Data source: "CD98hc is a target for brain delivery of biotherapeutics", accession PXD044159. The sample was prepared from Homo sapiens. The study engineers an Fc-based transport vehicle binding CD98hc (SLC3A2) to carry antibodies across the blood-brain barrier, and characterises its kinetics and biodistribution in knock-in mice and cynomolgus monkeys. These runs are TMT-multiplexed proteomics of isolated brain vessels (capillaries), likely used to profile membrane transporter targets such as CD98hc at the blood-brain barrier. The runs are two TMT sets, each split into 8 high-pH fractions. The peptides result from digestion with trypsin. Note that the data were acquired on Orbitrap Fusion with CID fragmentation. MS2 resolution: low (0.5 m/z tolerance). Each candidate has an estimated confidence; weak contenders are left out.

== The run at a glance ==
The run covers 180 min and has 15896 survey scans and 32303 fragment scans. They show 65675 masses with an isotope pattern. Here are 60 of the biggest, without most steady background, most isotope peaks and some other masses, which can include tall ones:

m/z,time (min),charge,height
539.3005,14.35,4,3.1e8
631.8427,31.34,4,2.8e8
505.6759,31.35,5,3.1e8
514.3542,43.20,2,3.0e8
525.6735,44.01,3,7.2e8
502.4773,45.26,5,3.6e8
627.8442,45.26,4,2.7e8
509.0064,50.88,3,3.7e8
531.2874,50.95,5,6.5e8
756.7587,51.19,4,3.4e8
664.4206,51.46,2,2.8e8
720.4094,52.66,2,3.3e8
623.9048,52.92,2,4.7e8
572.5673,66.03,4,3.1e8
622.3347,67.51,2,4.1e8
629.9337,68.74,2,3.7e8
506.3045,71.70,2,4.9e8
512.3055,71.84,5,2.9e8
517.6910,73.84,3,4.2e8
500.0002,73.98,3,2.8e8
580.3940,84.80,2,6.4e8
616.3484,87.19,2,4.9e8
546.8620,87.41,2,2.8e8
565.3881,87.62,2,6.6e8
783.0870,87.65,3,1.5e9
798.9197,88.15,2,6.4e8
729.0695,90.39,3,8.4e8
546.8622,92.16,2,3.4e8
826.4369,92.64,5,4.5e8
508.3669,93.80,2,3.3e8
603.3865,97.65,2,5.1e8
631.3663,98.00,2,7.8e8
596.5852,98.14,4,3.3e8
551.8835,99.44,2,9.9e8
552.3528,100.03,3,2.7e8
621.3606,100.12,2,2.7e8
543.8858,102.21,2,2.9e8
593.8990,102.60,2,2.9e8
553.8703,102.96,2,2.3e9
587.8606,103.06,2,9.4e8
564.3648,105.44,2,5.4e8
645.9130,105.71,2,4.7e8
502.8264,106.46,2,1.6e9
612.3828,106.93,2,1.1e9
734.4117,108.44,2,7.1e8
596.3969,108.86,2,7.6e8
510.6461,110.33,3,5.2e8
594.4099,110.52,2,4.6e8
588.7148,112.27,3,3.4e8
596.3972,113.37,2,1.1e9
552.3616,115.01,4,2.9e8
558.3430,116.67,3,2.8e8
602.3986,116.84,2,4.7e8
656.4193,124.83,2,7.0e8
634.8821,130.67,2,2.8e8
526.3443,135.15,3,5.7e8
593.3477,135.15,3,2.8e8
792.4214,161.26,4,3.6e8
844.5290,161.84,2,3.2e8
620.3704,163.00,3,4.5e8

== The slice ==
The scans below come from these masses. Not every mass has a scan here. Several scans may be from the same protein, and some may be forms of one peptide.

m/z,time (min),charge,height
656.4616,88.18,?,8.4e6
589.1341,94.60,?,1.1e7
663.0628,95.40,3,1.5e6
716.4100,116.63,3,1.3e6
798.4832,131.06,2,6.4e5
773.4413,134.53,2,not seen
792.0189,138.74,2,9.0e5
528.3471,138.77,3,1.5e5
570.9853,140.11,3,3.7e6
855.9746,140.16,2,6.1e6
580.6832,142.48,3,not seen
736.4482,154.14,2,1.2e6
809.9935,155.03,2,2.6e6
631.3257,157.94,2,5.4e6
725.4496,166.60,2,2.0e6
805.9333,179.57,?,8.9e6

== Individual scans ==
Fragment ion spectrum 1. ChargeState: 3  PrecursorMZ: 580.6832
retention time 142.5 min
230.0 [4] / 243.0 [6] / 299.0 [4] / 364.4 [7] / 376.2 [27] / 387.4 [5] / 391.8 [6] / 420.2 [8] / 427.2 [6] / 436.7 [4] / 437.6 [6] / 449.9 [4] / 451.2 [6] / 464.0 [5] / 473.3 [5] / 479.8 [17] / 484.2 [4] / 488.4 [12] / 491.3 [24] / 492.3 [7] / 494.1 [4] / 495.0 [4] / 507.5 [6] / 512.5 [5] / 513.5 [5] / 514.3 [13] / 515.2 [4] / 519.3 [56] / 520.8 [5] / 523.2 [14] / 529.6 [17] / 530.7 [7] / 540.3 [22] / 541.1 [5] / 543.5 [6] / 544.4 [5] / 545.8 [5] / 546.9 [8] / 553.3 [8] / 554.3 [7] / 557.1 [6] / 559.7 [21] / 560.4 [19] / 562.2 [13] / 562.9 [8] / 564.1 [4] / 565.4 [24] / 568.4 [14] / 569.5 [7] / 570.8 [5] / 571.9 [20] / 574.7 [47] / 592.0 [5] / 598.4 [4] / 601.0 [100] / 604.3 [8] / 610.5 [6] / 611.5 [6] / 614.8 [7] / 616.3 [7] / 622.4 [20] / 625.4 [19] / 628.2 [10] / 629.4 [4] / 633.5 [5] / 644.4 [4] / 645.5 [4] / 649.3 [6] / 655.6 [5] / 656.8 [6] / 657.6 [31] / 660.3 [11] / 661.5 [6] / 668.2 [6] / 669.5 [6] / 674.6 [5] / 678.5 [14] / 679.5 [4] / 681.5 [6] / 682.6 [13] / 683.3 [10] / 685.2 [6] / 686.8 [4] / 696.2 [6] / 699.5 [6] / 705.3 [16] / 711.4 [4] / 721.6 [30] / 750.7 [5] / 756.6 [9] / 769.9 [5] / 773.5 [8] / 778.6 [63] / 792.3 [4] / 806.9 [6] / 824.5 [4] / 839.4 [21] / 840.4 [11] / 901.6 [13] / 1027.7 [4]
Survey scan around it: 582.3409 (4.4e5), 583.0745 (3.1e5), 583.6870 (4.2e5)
Peak identities:
376.2: y1
565.4: y8++
601.0: y9++
657.6: y10++
721.6: y11++
778.6: y12++
519.3: y12+++
427.2: b4
540.3: b5
611.5: b6
683.3: b13++
574.7: parent-H2O+++
Match: AINQIAAALFTIHK[TMT6plex]
Confidence in the match: 0.98
Runners-up: n/a
Source protein: Nck-associated protein 1 (NCKAP1, Q9Y2A7)

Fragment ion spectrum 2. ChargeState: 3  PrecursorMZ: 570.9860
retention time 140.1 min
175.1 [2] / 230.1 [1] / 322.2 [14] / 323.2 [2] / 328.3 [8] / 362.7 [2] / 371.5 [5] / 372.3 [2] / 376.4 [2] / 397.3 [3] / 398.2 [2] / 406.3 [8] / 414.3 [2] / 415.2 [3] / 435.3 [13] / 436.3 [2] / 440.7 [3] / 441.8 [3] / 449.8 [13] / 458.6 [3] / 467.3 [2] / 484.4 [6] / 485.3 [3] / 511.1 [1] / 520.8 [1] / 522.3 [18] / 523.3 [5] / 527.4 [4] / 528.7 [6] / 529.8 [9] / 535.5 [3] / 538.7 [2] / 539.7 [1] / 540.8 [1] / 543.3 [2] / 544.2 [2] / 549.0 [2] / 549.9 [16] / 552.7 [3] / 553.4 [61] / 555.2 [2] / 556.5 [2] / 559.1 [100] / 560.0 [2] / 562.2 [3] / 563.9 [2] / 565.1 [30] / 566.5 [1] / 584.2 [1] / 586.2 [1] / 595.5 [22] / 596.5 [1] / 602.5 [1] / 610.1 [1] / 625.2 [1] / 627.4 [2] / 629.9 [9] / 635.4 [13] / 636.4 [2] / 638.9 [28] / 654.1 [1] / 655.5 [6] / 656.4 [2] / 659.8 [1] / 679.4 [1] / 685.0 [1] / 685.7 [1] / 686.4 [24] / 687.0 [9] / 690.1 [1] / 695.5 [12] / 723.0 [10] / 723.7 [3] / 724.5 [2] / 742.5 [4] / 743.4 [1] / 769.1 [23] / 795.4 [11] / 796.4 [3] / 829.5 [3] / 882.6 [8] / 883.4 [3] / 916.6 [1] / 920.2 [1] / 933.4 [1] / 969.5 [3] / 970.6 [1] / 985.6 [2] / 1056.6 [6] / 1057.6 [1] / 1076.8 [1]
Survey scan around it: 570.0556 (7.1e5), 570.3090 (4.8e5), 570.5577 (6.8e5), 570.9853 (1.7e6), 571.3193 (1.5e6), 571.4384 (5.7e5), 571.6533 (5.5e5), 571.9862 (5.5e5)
Peak identities:
322.2: y2
435.3: y3
522.3: y4
635.4: y5
795.4: y6
882.6: y7
969.5: y8
1056.6: y9
528.7: y9++
527.4: b3
655.5: b4
742.5: b5
829.5: b6
415.2: b6++
595.5: b9++
638.9: b10++
695.5: b11++
769.1: b12++
406.3: b6-H2O++
449.8: b7-H2O++
529.8: b8-H2O++
629.9: b10-H2O++
686.4: b11-H2O++
565.1: parent-H2O+++
436.3: y3 isotope
523.3: y4 isotope
636.4: y5 isotope
656.4: b4 isotope
743.4: b5 isotope
796.4: y6 isotope
883.4: y7 isotope
970.6: y8 isotope
1057.6: y9 isotope
Match: [TMT6plex]-LALQSSSC[Carbamidomethyl]LSLFR
Confidence in the match: 0.99
Runners-up: n/a
Source protein: Nck-associated protein 1 (NCKAP1, Q9Y2A7)

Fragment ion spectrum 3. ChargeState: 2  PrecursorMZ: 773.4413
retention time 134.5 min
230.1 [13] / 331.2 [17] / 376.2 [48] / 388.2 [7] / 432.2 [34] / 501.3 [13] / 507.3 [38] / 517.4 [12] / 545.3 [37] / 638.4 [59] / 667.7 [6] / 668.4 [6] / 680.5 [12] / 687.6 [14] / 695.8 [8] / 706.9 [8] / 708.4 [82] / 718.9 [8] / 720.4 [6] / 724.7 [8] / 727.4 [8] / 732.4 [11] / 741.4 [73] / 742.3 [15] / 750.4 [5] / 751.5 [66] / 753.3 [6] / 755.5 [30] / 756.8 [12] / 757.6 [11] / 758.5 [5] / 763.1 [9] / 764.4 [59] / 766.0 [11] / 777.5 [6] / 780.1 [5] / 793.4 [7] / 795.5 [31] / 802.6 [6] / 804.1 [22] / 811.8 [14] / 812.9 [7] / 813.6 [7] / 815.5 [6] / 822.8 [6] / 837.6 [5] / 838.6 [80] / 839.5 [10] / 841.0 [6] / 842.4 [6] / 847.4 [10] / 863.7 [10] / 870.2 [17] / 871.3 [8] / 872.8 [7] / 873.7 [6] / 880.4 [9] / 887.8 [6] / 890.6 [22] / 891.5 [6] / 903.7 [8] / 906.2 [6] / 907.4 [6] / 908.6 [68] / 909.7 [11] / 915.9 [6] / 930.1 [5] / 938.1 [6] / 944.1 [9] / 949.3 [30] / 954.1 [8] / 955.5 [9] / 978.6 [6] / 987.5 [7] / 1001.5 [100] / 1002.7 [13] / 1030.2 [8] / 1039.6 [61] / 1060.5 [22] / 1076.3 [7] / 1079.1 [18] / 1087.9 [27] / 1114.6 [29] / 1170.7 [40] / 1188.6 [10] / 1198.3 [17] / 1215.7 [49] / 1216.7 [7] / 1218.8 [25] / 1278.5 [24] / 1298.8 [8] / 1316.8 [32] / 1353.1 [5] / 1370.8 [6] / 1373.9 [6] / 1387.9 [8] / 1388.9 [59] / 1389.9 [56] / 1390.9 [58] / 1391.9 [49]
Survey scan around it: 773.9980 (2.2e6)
Peak identities:
507.3: y2
638.4: y3
751.5: y4
838.6: y5
1001.5: y6
501.3: y6++
1114.6: y7
1215.7: y8
331.2: b1
432.2: b2
545.3: b3
708.4: b4
795.5: b5
908.6: b6
1039.6: b7
1170.7: b8
777.5: b5-H2O
890.6: b6-H2O
517.4: a3
376.2: y1 or y4++
764.4: parent-H2O++
839.5: y5 isotope
891.5: b6-H2O isotope
909.7: b6 isotope
1002.7: y6 isotope
1216.7: y8 isotope
Match: [TMT6plex]-TTLYSLMMK[TMT6plex]
Confidence in the match: 0.99
Runners-up: n/a
Source protein: Rho guanine nucleotide exchange factor 10 (ARHGEF10, O15013)

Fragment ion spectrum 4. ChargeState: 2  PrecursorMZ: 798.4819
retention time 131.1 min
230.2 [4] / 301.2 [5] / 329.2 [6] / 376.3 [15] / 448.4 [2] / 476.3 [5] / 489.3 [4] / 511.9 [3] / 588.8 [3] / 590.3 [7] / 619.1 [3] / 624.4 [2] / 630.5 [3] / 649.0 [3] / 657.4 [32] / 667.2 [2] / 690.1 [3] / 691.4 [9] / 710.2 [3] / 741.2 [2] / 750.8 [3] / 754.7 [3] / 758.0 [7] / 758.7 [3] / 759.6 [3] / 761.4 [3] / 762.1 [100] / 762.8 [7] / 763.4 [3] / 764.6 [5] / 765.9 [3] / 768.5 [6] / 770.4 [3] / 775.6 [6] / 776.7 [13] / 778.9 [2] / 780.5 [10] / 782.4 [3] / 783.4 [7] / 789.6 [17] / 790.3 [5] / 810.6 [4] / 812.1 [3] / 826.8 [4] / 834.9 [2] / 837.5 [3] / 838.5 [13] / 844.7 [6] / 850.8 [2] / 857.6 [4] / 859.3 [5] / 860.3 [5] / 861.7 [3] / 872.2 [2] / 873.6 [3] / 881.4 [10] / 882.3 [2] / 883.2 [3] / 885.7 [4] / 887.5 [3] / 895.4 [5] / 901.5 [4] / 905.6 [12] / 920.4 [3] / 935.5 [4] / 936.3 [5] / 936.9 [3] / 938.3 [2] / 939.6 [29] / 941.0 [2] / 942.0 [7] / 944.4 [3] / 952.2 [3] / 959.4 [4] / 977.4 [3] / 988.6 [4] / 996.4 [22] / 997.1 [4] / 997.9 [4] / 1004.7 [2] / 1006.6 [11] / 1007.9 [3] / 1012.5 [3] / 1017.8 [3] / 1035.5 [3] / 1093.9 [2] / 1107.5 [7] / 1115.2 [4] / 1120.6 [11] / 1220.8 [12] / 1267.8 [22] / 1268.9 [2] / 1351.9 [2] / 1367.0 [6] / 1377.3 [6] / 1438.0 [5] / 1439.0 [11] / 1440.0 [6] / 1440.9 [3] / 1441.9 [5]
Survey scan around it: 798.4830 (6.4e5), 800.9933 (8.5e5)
Peak identities:
376.3: y1
489.3: y2
657.4: y4
905.6: y6
1006.6: y7
1120.6: y8
1267.8: y9
329.2: b1
476.3: b2
590.3: b3
691.4: b4
838.5: b5
939.6: b6
1220.8: b9
887.5: y6-H2O
988.6: y7-H2O
301.2: a1
789.6: parent-H2O++
1268.9: y9 isotope
Match: [TMT6plex]-VFNTFTPAIK[TMT6plex]
Confidence in the match: 0.99
Runners-up: n/a
Source protein: Rho guanine nucleotide exchange factor 10 (ARHGEF10, O15013)

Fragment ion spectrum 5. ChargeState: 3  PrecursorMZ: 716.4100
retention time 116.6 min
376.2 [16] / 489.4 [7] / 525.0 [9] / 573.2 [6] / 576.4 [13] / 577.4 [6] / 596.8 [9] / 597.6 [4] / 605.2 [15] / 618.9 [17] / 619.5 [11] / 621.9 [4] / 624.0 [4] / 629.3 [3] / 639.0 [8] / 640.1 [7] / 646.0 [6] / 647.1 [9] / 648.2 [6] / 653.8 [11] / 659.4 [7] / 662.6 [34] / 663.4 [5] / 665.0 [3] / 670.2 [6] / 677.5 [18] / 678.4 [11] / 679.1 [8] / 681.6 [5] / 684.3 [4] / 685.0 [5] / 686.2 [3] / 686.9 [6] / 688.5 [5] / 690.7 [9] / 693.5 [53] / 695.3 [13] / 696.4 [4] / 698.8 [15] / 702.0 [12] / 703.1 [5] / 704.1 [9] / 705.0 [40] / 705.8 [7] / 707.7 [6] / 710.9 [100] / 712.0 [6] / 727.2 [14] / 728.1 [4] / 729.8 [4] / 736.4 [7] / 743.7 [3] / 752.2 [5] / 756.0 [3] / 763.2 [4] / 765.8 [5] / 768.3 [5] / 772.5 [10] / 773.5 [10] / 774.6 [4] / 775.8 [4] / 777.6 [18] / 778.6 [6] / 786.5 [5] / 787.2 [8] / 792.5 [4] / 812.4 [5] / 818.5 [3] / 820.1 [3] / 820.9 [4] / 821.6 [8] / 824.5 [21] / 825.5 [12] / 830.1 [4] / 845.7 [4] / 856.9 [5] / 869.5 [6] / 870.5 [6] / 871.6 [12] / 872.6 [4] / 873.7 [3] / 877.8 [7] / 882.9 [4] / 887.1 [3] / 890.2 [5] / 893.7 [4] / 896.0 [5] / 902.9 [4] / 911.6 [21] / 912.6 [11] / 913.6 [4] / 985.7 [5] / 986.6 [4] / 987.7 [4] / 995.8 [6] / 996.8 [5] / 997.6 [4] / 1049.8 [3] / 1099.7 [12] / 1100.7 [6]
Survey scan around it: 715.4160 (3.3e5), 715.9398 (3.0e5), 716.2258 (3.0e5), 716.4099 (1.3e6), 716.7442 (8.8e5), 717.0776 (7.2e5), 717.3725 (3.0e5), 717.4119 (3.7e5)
Peak identities:
376.2: y1
489.4: y2
576.4: y3
677.5: y4
824.5: y5
911.6: y6
525.0: y7++
659.4: b4
772.5: b5
871.6: b6
1099.7: b8
618.9: b9++
662.6: b10++
727.2: b11-H2O++
777.6: b12-H2O++
577.4: y3 isotope
825.5: y5 isotope
872.6: b6 isotope
912.6: y6 isotope
1100.7: b8 isotope
Match: [TMT6plex]-GLC[Carbamidomethyl]VIVNNHSFTSLK[TMT6plex]
Confidence in the match: 0.99
Runners-up: n/a
Source protein: Caspase-10 (CASP10, Q92851)

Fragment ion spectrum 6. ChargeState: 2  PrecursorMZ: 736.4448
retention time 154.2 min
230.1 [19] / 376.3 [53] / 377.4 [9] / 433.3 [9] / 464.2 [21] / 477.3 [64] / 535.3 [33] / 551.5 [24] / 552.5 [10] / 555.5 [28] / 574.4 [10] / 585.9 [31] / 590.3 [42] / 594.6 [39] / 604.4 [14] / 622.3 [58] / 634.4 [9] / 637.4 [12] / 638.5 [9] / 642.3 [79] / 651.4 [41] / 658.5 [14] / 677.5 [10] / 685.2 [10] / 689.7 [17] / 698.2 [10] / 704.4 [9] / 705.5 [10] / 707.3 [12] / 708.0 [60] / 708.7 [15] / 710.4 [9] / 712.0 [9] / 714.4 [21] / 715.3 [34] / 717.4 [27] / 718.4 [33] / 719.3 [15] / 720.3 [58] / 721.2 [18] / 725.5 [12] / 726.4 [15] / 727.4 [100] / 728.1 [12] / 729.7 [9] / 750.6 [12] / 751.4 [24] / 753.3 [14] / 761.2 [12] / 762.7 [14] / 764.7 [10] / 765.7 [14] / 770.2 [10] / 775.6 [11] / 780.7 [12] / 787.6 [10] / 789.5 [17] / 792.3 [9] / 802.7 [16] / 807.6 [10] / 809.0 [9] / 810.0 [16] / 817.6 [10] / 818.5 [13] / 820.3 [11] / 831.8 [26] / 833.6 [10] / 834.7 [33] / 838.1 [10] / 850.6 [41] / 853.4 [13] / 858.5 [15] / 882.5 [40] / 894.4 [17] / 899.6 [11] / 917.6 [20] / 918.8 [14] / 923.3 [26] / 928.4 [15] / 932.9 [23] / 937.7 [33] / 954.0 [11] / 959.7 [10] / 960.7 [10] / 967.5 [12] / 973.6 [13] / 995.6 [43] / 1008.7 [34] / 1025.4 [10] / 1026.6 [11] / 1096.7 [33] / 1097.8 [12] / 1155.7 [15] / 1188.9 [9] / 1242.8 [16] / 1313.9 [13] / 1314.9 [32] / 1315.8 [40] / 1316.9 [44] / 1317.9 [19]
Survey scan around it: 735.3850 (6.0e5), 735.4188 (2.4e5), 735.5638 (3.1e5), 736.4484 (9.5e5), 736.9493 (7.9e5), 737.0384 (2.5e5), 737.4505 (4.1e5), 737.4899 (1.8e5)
Peak identities:
376.3: y1
477.3: y2
590.3: y3
850.6: y5
937.7: y6
1008.7: y7
1155.7: y8
464.2: b2
535.3: b3
622.3: b4
882.5: b6
995.6: b7
1096.7: b8
833.6: y5-NH3
604.4: b4-H2O
717.4: b5-H2O
727.4: parent-H2O++
377.4: y1 isotope
1097.8: b8 isotope
Match: [TMT6plex]-SFASIFLTK[TMT6plex]
Confidence in the match: 0.90
Runners-up: n/a
Source protein: Immunoglobulin heavy constant mu (IGHM, P01871) (or a close relative)

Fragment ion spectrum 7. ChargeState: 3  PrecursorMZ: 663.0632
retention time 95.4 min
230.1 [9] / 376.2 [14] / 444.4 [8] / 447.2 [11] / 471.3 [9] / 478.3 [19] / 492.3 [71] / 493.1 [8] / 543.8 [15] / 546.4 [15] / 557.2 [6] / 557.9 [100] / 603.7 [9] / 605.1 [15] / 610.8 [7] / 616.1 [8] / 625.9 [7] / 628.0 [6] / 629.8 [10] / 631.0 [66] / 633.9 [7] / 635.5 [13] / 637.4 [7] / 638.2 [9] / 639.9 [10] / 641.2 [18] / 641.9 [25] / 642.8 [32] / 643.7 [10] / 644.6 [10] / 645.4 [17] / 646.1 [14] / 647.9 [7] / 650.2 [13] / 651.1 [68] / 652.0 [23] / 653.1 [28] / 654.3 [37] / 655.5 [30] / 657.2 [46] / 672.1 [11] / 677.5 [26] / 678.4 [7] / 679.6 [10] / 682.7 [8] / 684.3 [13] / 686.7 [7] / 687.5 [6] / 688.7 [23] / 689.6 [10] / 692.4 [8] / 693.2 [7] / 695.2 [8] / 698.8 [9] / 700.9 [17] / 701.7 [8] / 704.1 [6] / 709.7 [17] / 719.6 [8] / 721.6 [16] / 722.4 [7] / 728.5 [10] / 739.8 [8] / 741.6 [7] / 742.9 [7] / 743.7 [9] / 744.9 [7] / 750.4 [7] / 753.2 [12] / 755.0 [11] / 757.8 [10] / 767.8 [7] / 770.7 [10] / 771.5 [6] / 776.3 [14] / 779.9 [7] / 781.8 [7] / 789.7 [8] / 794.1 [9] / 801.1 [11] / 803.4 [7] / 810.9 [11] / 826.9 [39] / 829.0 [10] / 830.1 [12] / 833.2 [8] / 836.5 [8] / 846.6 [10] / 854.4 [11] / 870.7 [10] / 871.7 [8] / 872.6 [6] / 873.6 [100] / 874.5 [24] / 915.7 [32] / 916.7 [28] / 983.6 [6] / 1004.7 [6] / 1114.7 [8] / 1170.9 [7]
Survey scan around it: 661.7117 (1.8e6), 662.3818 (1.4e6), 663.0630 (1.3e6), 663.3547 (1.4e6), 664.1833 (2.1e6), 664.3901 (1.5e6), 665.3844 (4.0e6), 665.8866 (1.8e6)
Peak identities:
376.2: y1
447.2: y2
546.4: y3
677.5: y4
776.3: y5
873.6: y6
1004.7: y7
810.9: y13++
789.7: b5
846.6: b6
983.6: b7
492.3: b7++
1114.7: b8
557.9: b8++
721.6: b11++
657.2: parent-H2O+++
678.4: y4 isotope
874.5: y6 isotope
Match: [TMT6plex]-HPLLVGHMPVMVAK[TMT6plex]
Confidence in the match: 0.99
Runners-up: n/a
Source protein: Rho guanine nucleotide exchange factor 10 (ARHGEF10, O15013)

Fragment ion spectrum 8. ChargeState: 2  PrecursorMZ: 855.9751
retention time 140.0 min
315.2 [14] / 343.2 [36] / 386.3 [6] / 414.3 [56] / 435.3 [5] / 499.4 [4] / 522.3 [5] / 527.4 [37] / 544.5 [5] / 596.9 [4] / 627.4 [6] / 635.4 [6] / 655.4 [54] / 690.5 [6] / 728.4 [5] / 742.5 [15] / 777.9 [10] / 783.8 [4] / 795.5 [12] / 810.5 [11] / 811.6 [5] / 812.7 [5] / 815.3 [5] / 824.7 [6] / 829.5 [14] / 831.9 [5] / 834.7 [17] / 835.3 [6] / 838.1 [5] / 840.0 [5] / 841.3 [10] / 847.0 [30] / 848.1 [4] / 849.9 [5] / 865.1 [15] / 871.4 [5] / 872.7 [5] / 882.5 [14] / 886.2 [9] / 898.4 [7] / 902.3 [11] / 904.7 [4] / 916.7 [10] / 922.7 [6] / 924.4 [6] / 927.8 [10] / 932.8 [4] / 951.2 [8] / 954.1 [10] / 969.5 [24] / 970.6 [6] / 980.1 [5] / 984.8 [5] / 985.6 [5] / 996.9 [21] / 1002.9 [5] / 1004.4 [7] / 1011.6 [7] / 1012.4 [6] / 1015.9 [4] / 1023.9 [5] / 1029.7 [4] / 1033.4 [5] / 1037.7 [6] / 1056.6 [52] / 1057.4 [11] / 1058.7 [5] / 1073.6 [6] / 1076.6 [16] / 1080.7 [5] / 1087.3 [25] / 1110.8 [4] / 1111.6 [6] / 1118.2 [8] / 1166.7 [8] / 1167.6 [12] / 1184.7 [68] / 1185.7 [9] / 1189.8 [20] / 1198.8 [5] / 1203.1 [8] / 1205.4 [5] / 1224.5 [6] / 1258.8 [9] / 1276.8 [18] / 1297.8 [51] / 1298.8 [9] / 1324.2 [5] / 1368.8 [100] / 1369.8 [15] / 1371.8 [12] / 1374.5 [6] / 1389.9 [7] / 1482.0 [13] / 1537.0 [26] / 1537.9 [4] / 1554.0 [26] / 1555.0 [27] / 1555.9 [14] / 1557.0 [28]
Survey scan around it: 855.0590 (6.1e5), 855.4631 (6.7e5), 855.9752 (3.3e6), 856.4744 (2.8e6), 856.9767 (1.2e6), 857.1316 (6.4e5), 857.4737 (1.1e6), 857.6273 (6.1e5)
Same neutral mass as scan 2, at another charge and at about the same time. Recurring here: scan 2's b6, y3, y4, y5, y6, y7, y8 and y9.
Peak identities:
435.3: y3
522.3: y4
635.4: y5
795.5: y6
882.5: y7
969.5: y8
1056.6: y9
1184.7: y10
1297.8: y11
1368.8: y12
343.2: b1
414.3: b2
527.4: b3
655.4: b4
742.5: b5
829.5: b6
916.7: b7
1076.6: b8
1189.8: b9
1276.8: b10
1389.9: b11
1537.0: b12
1166.7: y10-H2O
1167.6: y10-NH3
1058.7: b8-H2O
1258.8: b10-H2O
1371.8: b11-H2O
315.2: a1
386.3: a2
499.4: a3
627.4: a4
847.0: parent-H2O++
970.6: y8 isotope
1057.4: y9 isotope
1185.7: y10 isotope
1298.8: y11 isotope
1369.8: y12 isotope
1537.9: b12 isotope
Match: [TMT6plex]-LALQSSSC[Carbamidomethyl]LSLFR
Confidence in the match: 0.99
Runners-up: n/a
Source protein: Nck-associated protein 1 (NCKAP1, Q9Y2A7)

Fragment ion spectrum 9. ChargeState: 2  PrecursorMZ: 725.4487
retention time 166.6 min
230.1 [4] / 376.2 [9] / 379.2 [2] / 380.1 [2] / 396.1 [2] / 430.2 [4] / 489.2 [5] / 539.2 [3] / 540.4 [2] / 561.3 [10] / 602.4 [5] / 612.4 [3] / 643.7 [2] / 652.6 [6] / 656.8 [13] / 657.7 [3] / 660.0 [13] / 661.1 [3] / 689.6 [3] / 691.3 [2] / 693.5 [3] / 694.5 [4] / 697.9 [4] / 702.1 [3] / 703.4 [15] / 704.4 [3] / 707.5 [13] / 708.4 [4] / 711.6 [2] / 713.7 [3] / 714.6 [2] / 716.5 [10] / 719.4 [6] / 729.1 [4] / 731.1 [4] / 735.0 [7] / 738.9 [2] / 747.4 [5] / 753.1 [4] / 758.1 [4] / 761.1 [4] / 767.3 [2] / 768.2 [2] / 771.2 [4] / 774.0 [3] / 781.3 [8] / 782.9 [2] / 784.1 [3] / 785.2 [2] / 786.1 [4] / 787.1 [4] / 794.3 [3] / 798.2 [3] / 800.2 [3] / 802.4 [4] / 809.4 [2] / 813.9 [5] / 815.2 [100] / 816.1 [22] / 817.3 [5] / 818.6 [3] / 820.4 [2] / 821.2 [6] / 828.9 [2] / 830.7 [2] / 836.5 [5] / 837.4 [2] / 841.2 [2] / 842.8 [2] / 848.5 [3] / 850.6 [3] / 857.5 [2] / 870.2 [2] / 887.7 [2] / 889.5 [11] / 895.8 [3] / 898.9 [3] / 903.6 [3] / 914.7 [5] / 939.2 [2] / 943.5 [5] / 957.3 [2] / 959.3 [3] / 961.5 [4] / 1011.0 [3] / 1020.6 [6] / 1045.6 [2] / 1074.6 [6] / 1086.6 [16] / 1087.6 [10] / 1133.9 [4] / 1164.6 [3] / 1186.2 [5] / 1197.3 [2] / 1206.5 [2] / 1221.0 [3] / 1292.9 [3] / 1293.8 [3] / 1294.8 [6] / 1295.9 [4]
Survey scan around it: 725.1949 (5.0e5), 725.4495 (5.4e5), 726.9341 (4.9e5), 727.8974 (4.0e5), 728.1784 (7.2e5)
Peak identities:
376.2: y1
489.2: y2
602.4: y3
703.4: y4
889.5: y5
1020.6: y6
430.2: b2
561.3: b3
747.4: b4
848.5: b5
961.5: b6
1074.6: b7
943.5: b6-H2O
716.5: parent-H2O++
704.4: y4 isotope
Match: [TMT6plex]-SLMWTLLK[TMT6plex]
Confidence in the match: 0.90
Runners-up: n/a
Source protein: Oxysterol-binding protein-related protein 5 (OSBPL5, Q9H0X9)

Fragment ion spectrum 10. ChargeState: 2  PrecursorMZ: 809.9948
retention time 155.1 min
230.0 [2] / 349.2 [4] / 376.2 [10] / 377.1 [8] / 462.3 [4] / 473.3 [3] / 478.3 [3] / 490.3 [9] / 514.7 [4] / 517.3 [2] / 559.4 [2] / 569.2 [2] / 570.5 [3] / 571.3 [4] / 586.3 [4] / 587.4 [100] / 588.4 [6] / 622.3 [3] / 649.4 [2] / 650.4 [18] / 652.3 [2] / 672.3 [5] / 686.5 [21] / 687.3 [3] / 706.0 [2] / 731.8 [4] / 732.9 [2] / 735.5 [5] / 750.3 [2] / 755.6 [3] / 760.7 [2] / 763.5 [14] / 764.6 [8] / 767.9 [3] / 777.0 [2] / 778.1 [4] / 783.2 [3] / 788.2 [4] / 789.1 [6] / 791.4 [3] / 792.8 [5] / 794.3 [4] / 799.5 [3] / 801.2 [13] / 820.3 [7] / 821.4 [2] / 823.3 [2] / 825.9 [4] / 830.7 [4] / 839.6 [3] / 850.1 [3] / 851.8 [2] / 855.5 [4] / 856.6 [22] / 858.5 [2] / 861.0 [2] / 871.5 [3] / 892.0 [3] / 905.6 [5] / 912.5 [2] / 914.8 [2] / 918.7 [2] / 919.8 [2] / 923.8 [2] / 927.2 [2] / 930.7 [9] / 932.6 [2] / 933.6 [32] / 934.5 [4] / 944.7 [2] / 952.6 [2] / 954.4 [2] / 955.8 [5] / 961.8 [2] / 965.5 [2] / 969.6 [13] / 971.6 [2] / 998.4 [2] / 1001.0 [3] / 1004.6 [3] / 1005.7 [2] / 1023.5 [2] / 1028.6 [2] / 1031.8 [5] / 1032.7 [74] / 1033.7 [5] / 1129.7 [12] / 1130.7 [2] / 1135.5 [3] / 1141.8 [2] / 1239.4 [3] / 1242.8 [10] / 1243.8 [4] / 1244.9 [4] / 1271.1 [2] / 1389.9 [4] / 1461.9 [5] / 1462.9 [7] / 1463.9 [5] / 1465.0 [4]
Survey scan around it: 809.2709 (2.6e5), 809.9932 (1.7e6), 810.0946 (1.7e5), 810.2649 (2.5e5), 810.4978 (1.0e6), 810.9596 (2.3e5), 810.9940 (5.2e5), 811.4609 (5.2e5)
Peak identities:
376.2: y1
587.4: y3
686.5: y4
799.5: y5
856.6: y6
969.6: y7
1242.8: y9
650.4: b3
763.5: b4
933.6: b6
1032.7: b7
473.3: y2-NH3
839.6: y6-NH3
349.2: a1
462.3: a2
622.3: a3
735.5: a4
905.6: a6
1004.6: a7
490.3: y2 or b2
1129.7: y8 or b8
801.2: parent-H2O++
588.4: y3 isotope
687.3: y4 isotope
764.6: b4 isotope
934.5: b6 isotope
1033.7: b7 isotope
Match: [TMT6plex]-FLC[Carbamidomethyl]IGLVPNK[TMT6plex]
Confidence in the match: 0.99
Runners-up: n/a
Source protein: Caspase-10 (CASP10, Q92851)

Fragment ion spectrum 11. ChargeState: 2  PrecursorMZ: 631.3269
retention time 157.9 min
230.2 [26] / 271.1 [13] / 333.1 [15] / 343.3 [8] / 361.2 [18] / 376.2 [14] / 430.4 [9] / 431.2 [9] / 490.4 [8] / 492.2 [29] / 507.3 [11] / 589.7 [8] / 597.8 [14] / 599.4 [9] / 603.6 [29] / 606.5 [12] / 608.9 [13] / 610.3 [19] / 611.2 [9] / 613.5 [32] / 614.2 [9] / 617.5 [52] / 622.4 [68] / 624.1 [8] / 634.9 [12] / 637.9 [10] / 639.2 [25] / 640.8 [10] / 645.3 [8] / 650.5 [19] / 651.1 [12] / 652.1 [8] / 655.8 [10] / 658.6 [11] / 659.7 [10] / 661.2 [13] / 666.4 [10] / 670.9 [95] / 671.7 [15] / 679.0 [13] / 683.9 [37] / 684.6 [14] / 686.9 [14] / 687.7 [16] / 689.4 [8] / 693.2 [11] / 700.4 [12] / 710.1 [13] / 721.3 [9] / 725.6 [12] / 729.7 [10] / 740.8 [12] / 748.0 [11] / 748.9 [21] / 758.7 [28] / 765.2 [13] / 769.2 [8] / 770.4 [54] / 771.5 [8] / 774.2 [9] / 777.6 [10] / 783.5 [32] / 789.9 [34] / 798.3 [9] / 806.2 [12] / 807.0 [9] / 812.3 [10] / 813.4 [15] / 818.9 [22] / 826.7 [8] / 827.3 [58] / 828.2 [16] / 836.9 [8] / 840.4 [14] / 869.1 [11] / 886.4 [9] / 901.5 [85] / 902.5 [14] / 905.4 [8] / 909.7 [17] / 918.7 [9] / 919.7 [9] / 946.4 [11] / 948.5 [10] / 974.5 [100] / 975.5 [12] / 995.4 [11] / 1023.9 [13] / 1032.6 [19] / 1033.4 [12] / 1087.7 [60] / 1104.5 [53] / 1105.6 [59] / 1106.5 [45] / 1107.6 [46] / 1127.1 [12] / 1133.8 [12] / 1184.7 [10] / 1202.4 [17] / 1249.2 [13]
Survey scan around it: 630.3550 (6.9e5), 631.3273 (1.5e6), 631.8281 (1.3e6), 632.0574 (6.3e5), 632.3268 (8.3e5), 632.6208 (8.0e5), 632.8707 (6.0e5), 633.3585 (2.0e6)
Peak identities:
770.4: y6
901.5: y7
361.2: b1
639.2: b3
827.3: b5
974.5: b6
271.1: y2-NH3
333.1: a1
492.2: b2 or y4
622.4: parent-H2O++
771.5: y6 isotope
828.2: b5 isotope
902.5: y7 isotope
975.5: b6 isotope
Match: [TMT6plex]-MMFMGFIR
Confidence in the match: 0.99
Runners-up: n/a
Source protein: Peroxiredoxin-like 2A (PRXL2A, Q9BRX8)

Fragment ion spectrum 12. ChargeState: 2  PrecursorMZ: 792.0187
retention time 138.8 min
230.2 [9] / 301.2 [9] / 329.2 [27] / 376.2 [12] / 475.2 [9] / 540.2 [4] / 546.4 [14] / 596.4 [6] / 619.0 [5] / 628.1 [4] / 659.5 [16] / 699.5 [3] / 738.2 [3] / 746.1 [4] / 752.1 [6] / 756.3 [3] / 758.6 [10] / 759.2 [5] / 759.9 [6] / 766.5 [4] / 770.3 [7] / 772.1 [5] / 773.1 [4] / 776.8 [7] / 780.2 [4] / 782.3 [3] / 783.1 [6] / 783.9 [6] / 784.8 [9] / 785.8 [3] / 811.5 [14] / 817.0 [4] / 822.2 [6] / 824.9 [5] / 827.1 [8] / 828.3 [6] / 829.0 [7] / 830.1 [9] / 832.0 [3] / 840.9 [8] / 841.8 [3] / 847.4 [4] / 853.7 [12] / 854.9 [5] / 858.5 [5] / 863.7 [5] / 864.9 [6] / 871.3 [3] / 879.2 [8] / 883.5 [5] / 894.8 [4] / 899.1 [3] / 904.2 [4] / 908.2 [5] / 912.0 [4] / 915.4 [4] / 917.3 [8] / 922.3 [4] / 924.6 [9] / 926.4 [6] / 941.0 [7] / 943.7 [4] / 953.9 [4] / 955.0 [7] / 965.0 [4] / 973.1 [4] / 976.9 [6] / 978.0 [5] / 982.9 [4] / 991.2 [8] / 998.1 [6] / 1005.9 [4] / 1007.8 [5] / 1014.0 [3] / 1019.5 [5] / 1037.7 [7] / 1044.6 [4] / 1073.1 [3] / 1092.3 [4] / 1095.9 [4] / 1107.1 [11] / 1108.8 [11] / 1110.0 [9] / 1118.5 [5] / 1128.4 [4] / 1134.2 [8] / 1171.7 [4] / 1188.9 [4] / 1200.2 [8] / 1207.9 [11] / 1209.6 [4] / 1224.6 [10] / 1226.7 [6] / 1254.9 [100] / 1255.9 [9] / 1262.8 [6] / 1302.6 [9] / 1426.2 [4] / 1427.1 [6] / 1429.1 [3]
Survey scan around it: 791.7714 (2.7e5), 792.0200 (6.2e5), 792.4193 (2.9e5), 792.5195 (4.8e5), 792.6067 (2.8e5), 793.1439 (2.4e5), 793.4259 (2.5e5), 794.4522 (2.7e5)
Peak identities:
376.2: y1
475.2: y2
546.4: y3
659.5: y4
758.6: y5
943.7: y7
1044.6: y8
1254.9: y10
329.2: b1
924.6: b7
1037.7: b8
1108.8: b9
1207.9: b10
301.2: a1
1110.0: b9 isotope
1255.9: y10 isotope
Match: [TMT6plex]-VPLTNAVLAVK[TMT6plex]
Confidence in the match: 0.99
Runners-up: n/a
Source protein: Dynamin-binding protein (DNMBP, Q6XZF7)

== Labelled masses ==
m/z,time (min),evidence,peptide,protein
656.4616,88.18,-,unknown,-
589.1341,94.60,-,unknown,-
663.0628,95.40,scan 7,[TMT6plex]-HPLLVGHMPVMVAK[TMT6plex],ARHGEF10
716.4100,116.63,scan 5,[TMT6plex]-GLC[Carbamidomethyl]VIVNNHSFTSLK[TMT6plex],CASP10
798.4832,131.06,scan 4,[TMT6plex]-VFNTFTPAIK[TMT6plex],ARHGEF10
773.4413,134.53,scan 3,[TMT6plex]-TTLYSLMMK[TMT6plex],ARHGEF10
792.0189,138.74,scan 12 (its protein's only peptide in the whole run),[TMT6plex]-VPLTNAVLAVK[TMT6plex],DNMBP (rests on one peptide)
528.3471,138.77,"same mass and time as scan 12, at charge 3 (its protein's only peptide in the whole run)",[TMT6plex]-VPLTNAVLAVK[TMT6plex],DNMBP (rests on one peptide)
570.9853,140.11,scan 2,[TMT6plex]-LALQSSSC[Carbamidomethyl]LSLFR,NCKAP1
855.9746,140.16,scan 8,[TMT6plex]-LALQSSSC[Carbamidomethyl]LSLFR,NCKAP1
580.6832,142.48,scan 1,AINQIAAALFTIHK[TMT6plex],NCKAP1
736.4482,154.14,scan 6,[TMT6plex]-SFASIFLTK[TMT6plex],IGHM (or a close relative)
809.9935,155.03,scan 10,[TMT6plex]-FLC[Carbamidomethyl]IGLVPNK[TMT6plex],CASP10
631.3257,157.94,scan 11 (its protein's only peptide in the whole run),[TMT6plex]-MMFMGFIR,PRXL2A (rests on one peptide)
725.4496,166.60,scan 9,[TMT6plex]-SLMWTLLK[TMT6plex],OSBPL5
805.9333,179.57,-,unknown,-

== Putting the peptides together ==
- Scans 1, 2 and 8: 2 peptides of Nck-associated protein 1 (NCKAP1, Q9Y2A7). These scans cover residues 285-297 and 1035-1048 of its 1128 residues.
- Scans 3, 4 and 7: 3 peptides of Rho guanine nucleotide exchange factor 10 (ARHGEF10, O15013). These scans cover residues 554-562, 831-840 and 877-890 of its 1369 residues.
- Scans 5 and 10: 2 peptides of Caspase-10 (CASP10, Q92851). These scans cover residues 41-50 and 284-298 of its 521 residues.